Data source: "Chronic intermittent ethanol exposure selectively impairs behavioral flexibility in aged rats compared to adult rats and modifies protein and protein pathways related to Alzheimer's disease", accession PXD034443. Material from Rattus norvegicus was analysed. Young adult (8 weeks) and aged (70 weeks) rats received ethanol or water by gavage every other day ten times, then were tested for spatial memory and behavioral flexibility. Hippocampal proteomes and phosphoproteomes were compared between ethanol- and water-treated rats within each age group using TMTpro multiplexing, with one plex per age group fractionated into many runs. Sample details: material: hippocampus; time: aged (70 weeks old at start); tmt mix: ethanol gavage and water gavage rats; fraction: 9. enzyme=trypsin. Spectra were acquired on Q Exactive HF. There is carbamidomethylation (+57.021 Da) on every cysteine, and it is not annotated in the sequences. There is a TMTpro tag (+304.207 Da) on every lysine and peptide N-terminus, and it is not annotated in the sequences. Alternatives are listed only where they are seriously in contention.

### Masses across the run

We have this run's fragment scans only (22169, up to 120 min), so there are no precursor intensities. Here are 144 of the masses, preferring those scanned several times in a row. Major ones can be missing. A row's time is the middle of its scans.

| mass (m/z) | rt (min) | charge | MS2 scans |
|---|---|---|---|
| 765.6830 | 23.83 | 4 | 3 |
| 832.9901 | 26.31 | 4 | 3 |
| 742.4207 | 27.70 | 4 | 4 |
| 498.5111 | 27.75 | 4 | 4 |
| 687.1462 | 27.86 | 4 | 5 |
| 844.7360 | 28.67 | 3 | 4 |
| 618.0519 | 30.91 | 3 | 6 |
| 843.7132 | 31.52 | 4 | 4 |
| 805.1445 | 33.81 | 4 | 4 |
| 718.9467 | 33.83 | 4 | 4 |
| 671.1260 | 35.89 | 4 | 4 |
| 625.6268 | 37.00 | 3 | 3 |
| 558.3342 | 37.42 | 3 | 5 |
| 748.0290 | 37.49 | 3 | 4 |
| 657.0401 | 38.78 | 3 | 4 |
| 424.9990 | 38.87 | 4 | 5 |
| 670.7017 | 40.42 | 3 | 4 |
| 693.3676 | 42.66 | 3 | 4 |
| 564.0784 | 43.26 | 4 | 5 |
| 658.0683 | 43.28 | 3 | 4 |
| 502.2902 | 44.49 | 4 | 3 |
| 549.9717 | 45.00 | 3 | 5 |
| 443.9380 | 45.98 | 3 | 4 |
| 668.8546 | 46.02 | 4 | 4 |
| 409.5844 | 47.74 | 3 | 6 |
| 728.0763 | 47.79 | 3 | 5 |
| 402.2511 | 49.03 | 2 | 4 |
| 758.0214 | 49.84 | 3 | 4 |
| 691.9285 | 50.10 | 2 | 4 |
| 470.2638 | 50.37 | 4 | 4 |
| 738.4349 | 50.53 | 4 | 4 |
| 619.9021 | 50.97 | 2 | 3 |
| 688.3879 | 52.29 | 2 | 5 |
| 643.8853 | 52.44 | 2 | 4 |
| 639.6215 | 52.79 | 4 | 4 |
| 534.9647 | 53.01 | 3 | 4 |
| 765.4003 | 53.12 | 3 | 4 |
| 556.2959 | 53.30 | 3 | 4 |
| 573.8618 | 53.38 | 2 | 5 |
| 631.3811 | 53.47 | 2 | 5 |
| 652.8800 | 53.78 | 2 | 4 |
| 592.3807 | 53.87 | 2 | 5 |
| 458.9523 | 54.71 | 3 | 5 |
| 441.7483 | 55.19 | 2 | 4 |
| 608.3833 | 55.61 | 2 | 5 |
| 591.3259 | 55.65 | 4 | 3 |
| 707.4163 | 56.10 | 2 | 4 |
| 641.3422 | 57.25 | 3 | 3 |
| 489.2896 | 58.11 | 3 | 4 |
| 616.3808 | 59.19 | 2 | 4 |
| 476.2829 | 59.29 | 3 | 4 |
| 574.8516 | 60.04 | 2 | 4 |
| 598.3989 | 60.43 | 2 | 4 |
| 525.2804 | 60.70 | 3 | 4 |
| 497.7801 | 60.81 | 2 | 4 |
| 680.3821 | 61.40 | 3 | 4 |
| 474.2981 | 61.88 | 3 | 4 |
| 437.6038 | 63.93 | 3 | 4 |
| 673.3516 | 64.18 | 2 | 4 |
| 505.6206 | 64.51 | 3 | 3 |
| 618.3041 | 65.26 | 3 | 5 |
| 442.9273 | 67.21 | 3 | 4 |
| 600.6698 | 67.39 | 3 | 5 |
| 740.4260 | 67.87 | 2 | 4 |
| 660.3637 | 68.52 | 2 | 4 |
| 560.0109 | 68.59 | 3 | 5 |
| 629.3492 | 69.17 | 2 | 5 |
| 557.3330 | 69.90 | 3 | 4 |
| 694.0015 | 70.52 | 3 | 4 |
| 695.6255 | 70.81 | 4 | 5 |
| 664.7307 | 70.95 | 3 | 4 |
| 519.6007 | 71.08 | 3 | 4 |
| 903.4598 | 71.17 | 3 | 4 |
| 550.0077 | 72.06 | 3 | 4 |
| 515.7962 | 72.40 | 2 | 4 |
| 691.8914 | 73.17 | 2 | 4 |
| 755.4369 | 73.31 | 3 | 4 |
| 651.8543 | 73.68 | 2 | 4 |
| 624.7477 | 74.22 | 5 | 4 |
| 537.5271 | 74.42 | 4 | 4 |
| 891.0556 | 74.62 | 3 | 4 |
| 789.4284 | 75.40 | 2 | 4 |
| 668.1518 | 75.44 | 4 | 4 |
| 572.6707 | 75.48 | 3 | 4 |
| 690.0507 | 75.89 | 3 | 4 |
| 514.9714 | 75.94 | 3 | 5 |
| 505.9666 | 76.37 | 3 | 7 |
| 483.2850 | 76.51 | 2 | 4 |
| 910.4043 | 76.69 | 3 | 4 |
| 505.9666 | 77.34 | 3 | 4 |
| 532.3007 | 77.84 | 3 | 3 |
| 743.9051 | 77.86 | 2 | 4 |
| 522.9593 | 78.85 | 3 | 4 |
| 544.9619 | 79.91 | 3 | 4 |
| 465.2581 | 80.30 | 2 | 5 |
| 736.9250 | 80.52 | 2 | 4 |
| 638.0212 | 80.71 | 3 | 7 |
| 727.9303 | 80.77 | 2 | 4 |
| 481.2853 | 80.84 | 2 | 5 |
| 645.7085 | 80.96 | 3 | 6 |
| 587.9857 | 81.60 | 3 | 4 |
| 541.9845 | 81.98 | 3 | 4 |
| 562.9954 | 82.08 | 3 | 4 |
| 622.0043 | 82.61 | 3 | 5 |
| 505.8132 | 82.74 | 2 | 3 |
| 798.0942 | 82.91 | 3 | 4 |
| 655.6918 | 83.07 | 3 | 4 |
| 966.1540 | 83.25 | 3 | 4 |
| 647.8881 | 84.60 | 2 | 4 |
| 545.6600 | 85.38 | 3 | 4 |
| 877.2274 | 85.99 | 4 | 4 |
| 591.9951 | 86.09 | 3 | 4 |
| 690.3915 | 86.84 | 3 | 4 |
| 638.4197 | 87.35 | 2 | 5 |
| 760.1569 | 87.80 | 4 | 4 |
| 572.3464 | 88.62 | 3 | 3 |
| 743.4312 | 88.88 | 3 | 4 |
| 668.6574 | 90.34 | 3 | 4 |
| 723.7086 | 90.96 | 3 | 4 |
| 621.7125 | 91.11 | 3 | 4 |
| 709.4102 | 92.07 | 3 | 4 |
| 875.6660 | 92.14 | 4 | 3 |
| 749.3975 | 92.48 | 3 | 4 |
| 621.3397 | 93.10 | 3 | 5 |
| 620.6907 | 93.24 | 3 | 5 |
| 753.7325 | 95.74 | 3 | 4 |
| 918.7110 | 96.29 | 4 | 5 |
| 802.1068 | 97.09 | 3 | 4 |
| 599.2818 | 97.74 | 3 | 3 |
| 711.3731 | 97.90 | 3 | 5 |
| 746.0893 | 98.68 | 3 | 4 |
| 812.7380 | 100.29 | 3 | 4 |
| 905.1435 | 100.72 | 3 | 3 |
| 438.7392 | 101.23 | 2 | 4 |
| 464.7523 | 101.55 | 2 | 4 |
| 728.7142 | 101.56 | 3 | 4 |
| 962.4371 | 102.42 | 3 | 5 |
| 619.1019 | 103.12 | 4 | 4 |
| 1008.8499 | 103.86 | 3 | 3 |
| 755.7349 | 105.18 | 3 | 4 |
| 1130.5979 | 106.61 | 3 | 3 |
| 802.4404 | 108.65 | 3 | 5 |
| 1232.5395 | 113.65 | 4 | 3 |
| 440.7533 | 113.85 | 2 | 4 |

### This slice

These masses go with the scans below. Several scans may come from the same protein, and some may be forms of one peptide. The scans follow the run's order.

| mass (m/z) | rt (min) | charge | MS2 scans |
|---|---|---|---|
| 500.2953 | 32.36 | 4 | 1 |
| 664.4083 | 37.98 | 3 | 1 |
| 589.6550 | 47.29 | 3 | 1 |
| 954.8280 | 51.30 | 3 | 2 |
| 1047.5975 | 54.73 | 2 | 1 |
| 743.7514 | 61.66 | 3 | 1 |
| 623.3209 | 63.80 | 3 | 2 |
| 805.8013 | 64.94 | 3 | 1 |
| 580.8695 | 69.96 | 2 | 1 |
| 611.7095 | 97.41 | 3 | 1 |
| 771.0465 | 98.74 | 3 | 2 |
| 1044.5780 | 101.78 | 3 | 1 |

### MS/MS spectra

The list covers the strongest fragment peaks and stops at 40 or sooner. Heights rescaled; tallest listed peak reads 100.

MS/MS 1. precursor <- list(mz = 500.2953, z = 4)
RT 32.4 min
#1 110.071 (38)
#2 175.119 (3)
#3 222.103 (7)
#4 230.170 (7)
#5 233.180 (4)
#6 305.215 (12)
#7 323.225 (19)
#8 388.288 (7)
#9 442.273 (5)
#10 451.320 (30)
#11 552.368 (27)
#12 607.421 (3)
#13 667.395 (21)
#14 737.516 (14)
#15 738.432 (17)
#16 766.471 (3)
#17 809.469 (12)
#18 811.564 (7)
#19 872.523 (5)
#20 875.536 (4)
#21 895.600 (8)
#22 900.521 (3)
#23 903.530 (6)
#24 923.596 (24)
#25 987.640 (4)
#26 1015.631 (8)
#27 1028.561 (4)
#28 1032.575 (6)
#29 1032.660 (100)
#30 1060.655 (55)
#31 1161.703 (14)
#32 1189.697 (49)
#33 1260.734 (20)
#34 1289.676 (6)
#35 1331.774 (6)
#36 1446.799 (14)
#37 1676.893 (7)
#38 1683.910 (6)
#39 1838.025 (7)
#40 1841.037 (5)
Leading candidate: KWHEAADTK
Match confidence: 99%
Other candidates: nothing close
Fragment assignments: 1032.660 is a3, 1060.655 is b3, 1189.697 is b4, 110.071 is imm(H), 451.320 is y1, 552.368 is y2, 923.596 is b2, 667.395 is y3, 1260.734 is b5, 738.432 is y4, 1446.799 is b7, 1161.703 is a4, 737.516 is b1, 305.215 is whole tag, 809.469 is y5, 895.600 is a2, 1331.774 is b6

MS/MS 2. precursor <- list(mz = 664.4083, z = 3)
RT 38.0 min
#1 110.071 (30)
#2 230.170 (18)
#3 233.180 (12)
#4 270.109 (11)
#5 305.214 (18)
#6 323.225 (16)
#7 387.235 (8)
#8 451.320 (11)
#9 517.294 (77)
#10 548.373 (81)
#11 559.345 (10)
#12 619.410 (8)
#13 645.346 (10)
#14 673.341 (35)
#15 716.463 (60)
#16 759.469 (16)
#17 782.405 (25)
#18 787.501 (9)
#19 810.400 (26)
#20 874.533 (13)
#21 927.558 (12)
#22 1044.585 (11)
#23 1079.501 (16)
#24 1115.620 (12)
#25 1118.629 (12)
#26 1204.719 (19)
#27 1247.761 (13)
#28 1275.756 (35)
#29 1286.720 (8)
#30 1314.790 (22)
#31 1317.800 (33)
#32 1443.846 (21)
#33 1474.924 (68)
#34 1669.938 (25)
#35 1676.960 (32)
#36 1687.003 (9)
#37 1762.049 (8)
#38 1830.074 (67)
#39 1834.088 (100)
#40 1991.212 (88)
Leading candidate: PDPAKSAPAPK
Match confidence: 99%
Other candidates: nothing close
Fragment assignments: 1991.212 is precursor, 548.373 is y2, 517.294 is b2, 1474.924 is y9, 716.463 is y4, 1275.756 is b7, 1443.846 is b9, 1204.719 is b6, 305.214 is whole tag, 759.469 is int PAKSA, 874.533 is y6, 1247.761 is a7, 451.320 is y1, 559.345 is b5++, 787.501 is y5, 619.410 is y3

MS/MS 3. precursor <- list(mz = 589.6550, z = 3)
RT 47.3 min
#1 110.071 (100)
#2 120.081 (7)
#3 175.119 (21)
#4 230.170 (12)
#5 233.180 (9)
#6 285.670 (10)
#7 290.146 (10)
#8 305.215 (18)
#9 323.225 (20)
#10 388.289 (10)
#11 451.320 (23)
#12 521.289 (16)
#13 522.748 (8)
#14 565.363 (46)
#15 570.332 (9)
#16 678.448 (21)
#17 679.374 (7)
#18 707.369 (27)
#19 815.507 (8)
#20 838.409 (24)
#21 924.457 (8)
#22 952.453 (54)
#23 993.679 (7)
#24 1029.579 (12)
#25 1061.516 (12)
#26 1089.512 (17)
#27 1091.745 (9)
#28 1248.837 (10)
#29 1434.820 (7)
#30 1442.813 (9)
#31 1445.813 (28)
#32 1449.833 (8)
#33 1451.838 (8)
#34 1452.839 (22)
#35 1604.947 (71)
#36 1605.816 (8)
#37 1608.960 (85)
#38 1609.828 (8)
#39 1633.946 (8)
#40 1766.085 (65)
Leading candidate: SEWMNHINK
Match confidence: 99%
Other candidates: nothing close
Fragment assignments: 110.071 is imm(H), 952.453 is b5, 565.363 is y2, 707.369 is b3, 838.409 is b4, 451.320 is y1, 678.448 is y3, 305.215 is whole tag, 1089.512 is b6, 521.289 is b2, 1061.516 is a6, 815.507 is y4, 924.457 is a5, 679.374 is a3

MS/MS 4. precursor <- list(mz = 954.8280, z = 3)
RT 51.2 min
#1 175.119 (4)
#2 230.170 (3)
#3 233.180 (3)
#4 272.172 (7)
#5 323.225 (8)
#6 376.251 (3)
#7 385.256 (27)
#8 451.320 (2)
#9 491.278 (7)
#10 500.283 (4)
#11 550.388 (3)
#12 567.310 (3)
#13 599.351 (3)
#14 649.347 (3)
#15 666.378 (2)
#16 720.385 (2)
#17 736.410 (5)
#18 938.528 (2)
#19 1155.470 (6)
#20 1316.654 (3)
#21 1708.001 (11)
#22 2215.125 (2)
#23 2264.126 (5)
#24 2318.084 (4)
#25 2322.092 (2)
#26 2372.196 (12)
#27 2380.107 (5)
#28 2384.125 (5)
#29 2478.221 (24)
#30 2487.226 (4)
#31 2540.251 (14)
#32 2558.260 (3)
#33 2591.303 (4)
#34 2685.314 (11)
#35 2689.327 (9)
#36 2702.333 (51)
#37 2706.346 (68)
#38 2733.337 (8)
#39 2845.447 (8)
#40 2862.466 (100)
Leading candidate: not identified

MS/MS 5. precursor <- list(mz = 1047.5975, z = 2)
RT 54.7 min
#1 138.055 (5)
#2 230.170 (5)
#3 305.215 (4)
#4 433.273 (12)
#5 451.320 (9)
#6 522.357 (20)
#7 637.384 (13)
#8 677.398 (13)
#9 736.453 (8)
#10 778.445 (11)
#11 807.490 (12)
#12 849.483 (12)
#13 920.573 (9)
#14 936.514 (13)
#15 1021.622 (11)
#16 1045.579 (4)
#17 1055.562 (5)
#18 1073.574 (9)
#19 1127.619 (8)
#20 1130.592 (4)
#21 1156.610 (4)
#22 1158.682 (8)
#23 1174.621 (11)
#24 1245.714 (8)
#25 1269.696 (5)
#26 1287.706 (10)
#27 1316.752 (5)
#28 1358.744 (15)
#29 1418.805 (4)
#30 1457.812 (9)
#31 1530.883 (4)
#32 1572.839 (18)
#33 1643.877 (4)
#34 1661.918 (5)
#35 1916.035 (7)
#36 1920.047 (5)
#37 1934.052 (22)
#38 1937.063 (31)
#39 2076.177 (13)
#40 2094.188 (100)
Leading candidate: QMLTASHTLAVDAK
Match confidence: 99%
Other candidates: nothing close
Fragment assignments: 2094.188 is precursor, 522.357 is y2, 1572.839 is b12, 1358.744 is b10, 637.384 is y3, 677.398 is b3, 936.514 is b6, 433.273 is b1, 807.490 is y5, 849.483 is b5, 1174.621 is b8, 778.445 is b4, 1021.622 is y7, 1287.706 is b9, 1073.574 is b7, 1457.812 is b11, 451.320 is y1, 920.573 is y6, 736.453 is y4, 1245.714 is y9, 1158.682 is y8, 1316.752 is y10, 1269.696 is b9-H2O, 1055.562 is b7-H2O, 1661.918 is y13, 305.215 is whole tag, 1045.579 is a7, 1643.877 is b13, 1156.610 is b8-H2O, 1530.883 is y12

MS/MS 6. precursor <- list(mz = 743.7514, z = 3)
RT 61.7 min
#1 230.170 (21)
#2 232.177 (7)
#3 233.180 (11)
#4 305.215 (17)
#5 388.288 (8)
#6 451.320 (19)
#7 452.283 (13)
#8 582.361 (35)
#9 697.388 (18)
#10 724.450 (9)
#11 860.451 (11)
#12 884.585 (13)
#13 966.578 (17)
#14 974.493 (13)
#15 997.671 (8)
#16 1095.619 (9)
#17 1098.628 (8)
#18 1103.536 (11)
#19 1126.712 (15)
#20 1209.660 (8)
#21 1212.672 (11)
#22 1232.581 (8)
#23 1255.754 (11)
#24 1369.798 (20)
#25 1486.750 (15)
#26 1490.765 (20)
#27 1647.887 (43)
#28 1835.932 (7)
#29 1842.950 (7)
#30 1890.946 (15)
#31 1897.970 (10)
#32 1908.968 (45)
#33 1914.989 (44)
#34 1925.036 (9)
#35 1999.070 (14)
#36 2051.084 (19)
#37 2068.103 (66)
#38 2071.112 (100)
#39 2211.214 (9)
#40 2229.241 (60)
Leading candidate: FKLEENYDMK
Match confidence: 99%
Other candidates: nothing close
Fragment assignments: 2229.241 is precursor, 1647.887 is b8, 582.361 is y2, 1369.798 is b6, 451.320 is y1, 697.388 is y3, 305.215 is whole tag, 1126.712 is b4, 884.585 is b2, 452.283 is b1, 974.493 is y5, 1103.536 is y6, 1255.754 is b5, 860.451 is y4, 997.671 is b3, 1232.581 is y7

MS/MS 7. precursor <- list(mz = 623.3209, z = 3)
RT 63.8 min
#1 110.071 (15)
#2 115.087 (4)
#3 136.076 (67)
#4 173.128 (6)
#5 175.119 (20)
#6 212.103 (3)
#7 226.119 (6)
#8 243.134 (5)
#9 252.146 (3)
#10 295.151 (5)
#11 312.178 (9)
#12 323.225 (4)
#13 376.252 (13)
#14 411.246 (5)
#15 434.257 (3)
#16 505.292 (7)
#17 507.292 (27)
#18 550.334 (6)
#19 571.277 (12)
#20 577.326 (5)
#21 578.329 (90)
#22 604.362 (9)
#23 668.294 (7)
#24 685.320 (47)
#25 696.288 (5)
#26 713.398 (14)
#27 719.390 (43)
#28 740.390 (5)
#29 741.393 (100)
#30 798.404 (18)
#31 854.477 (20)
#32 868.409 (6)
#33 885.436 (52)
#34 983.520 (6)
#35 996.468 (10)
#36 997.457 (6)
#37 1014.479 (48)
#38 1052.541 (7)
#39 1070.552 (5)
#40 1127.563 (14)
Leading candidate: AMAYLESINCVHR
Match confidence: 99%
Other candidates: nothing close
Fragment assignments: 741.393 is b4, 578.329 is b3, 136.076 is imm(Y), 885.436 is y7, 1014.479 is y8, 685.320 is y5, 507.292 is b2, 854.477 is b5, 175.119 is y1, 798.404 is y6, 110.071 is imm(H), 713.398 is a4, 1127.563 is y9, 376.252 is b1, 571.277 is y4, 996.468 is y8-H2O, 312.178 is y2, 668.294 is y5-NH3, 1052.541 is b7-H2O, 997.457 is y8-NH3, 983.520 is b6, 550.334 is a3, 868.409 is y7-NH3, 1070.552 is b7, 295.151 is y2-NH3, 411.246 is y3, 243.134 is int LE

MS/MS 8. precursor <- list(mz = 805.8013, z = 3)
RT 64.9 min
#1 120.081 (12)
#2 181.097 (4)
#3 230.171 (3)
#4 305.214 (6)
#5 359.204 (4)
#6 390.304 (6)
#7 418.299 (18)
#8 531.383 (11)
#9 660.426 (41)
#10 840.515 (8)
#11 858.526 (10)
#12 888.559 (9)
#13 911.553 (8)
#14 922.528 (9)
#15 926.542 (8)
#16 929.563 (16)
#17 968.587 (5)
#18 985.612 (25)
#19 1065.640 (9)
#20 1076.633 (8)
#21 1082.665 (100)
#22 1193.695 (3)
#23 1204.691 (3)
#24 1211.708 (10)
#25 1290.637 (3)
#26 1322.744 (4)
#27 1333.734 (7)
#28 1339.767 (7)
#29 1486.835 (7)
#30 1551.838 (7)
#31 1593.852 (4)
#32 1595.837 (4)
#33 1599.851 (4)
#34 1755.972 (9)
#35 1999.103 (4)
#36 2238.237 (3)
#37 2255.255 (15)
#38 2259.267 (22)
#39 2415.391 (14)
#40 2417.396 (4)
Leading candidate: ILEPTAFQEPPPKPSR
Match confidence: 99%
Other candidates: nothing close
Fragment assignments: 1082.665 is y7, 660.426 is b3, 985.612 is y6, 418.299 is b1, 929.563 is b6, 2415.391 is precursor, 120.081 is imm(F), 531.383 is b2, 1211.708 is y8, 858.526 is b5, 888.559 is y5, 1755.972 is y13, 1065.640 is y7-NH3, 911.553 is b6-H2O, 840.515 is b5-H2O, 1076.633 is b7, 1486.835 is y10, 1333.734 is b9, 1339.767 is y9, 390.304 is a1, 305.214 is whole tag, 968.587 is y6-NH3, 359.204 is y3, 1322.744 is y9-NH3, 1193.695 is y8-H2O, 1204.691 is b8

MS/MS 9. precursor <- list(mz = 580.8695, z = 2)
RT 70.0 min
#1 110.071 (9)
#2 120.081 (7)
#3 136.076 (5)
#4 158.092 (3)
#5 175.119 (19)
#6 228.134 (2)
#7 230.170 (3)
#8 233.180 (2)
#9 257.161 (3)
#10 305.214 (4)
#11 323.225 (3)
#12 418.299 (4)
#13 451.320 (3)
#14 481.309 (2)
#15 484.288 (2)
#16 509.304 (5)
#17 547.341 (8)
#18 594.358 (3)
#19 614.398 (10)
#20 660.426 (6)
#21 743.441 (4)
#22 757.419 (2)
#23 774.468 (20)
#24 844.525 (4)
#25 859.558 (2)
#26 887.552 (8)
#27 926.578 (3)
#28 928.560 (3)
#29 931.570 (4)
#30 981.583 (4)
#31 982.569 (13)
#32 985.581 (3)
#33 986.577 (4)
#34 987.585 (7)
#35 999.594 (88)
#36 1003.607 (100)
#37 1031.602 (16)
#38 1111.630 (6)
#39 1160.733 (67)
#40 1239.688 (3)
Leading candidate: LELNLVR
Match confidence: 99%
Other candidates: nothing close
Fragment assignments: 1160.733 is precursor, 774.468 is b4, 175.119 is y1, 614.398 is y5, 547.341 is b2, 887.552 is b5, 660.426 is b3, 418.299 is b1, 305.214 is whole tag, 743.441 is y6, 257.161 is y2-NH3, 158.092 is y1-NH3, 859.558 is a5, 484.288 is y4-NH3

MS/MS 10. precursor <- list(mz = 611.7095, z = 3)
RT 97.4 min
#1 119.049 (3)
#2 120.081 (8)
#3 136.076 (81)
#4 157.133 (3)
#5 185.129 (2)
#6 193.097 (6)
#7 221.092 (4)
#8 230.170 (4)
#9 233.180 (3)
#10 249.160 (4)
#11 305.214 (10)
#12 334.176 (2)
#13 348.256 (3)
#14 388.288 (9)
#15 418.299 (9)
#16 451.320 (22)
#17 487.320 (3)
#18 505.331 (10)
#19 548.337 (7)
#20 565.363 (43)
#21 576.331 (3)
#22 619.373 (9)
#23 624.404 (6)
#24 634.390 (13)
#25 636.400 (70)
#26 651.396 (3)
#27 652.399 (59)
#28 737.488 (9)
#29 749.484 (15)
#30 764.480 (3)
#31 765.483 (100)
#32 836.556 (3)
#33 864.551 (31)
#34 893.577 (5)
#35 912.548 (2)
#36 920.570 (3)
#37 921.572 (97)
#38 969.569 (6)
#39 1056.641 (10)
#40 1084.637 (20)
Leading candidate: LSFLVGYIANK
Match confidence: 99%
Other candidates: nothing close
Fragment assignments: 765.483 is b4, 921.572 is b6, 136.076 is imm(Y), 636.400 is y3, 652.399 is b3, 565.363 is y2, 864.551 is b5, 451.320 is y1, 1084.637 is b7, 749.484 is y4, 634.390 is b3-H2O, 505.331 is b2, 305.214 is whole tag, 1056.641 is a7, 418.299 is b1, 737.488 is a4, 619.373 is y3-NH3, 120.081 is imm(F), 548.337 is y2-NH3, 193.097 is int GY-CO, 969.569 is y6, 624.404 is a3, 893.577 is a6, 221.092 is int GY, 487.320 is b2-H2O, 836.556 is a5, 157.133 is int IA-CO, 912.548 is y5, 185.129 is int IA, 334.176 is int GYI

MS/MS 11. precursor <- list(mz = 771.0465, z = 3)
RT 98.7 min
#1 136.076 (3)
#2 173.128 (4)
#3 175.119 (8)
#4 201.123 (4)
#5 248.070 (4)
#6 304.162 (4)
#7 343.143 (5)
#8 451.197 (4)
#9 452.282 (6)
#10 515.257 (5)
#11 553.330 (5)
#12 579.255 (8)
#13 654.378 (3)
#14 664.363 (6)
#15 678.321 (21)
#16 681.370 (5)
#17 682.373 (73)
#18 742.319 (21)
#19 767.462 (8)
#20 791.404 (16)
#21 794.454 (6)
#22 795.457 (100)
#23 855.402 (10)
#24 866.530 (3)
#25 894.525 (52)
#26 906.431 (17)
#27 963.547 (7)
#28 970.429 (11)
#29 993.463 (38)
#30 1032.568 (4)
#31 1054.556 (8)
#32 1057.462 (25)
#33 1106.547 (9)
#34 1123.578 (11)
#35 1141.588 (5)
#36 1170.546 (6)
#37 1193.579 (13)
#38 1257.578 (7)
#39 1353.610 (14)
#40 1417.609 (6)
Leading candidate: FTELVCSLSDIYQM[Oxidation]ER
Match confidence: 99%
Other candidates: nothing close
Fragment assignments: 795.457 is b4, 682.373 is b3, 894.525 is b5, 993.463 is y8-CH4SO, 1057.462 is y8, 742.319 is y5, 678.321 is y5-CH4SO, 906.431 is y7-CH4SO, 791.404 is y6-CH4SO, 1353.610 is y11-CH4SO, 1193.579 is y10-CH4SO, 970.429 is y7, 1123.578 is b7-H2O, 855.402 is y6, 1106.547 is y9-CH4SO, 1054.556 is b6, 175.119 is y1, 579.255 is y4, 767.462 is a4, 1257.578 is y10, 452.282 is b1, 664.363 is b3-H2O, 1417.609 is y11, 1170.546 is y9, 553.330 is b2, 515.257 is y4-CH4SO, 1141.588 is b7, 173.128 is int SL-CO, 201.123 is int SL, 248.070 is int CS, 451.197 is y3, 304.162 is y2, 654.378 is a3, 136.076 is imm(Y), 866.530 is a5

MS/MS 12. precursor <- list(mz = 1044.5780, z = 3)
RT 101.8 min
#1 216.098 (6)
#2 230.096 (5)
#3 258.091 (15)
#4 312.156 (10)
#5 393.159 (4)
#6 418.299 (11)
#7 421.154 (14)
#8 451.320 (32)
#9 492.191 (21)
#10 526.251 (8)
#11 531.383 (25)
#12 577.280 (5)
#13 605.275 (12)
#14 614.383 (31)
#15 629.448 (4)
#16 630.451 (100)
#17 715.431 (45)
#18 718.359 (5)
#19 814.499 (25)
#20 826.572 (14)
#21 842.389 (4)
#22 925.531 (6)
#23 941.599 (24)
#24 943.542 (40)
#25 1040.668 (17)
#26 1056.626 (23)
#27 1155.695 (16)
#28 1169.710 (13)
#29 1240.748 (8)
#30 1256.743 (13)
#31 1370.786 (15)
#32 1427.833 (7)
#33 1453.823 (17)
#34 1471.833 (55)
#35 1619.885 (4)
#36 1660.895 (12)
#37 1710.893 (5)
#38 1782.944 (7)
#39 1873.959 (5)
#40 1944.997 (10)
Leading candidate: LLVPVDVDTNTPCYALIEVTYK
Match confidence: 99%
Other candidates: nothing close
Fragment assignments: 630.451 is b3, 1471.833 is b11, 715.431 is y3, 943.542 is y5, 451.320 is y1, 614.383 is y2, 531.383 is b2, 814.499 is y4, 941.599 is b6, 1056.626 is y6, 492.191 is int PCYA, 1453.823 is b11-H2O, 1040.668 is b7, 1155.695 is b8, 1370.786 is b10, 258.091 is int PC, 421.154 is int PCY, 826.572 is b5, 1256.743 is b9, 1169.710 is y7, 605.275 is int PCYAL, 1660.895 is y11, 418.299 is b1, 1944.997 is b15-H2O, 312.156 is int PVD, 526.251 is int PVDVD, 1240.748 is y8, 925.531 is y5-H2O, 216.098 is int TN, 1710.893 is b13-H2O, 1873.959 is b14-H2O, 230.096 is int PC-CO, 718.359 is int PCYALI

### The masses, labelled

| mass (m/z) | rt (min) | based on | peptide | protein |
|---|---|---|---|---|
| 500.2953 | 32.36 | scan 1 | KWHEAADTK | Crmp1 |
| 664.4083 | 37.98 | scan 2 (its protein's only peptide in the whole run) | PDPAKSAPAPK | RCG52010, isoform CRA_a (A6K365) (rests on one peptide) |
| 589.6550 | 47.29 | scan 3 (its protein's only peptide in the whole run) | SEWMNHINK | Plekhf2 (rests on one peptide) |
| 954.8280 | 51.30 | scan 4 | unassigned | - |
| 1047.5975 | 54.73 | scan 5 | QMLTASHTLAVDAK | Ptk2b |
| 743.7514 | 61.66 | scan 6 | FKLEENYDMK | Serpinb6a |
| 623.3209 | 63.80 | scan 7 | AMAYLESINCVHR | Ptk2b |
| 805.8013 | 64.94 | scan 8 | ILEPTAFQEPPPKPSR | Ptk2b |
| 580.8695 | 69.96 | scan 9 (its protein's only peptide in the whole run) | LELNLVR | Use1 (rests on one peptide) |
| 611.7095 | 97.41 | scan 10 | LSFLVGYIANK | Qars1 |
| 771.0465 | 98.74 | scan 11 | FTELVCSLSDIYQM[Oxidation]ER | Ptk2b |
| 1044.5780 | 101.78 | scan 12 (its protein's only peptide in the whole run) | LLVPVDVDTNTPCYALIEVTYK | Anapc1 (rests on one peptide) |

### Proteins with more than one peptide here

- Scans 5, 7, 8 and 11: 4 peptides of Protein-tyrosine kinase 2-beta (Ptk2b, P70600). These scans cover residues 536-548, 672-687, 704-719 and 975-988 of its 1009 residues.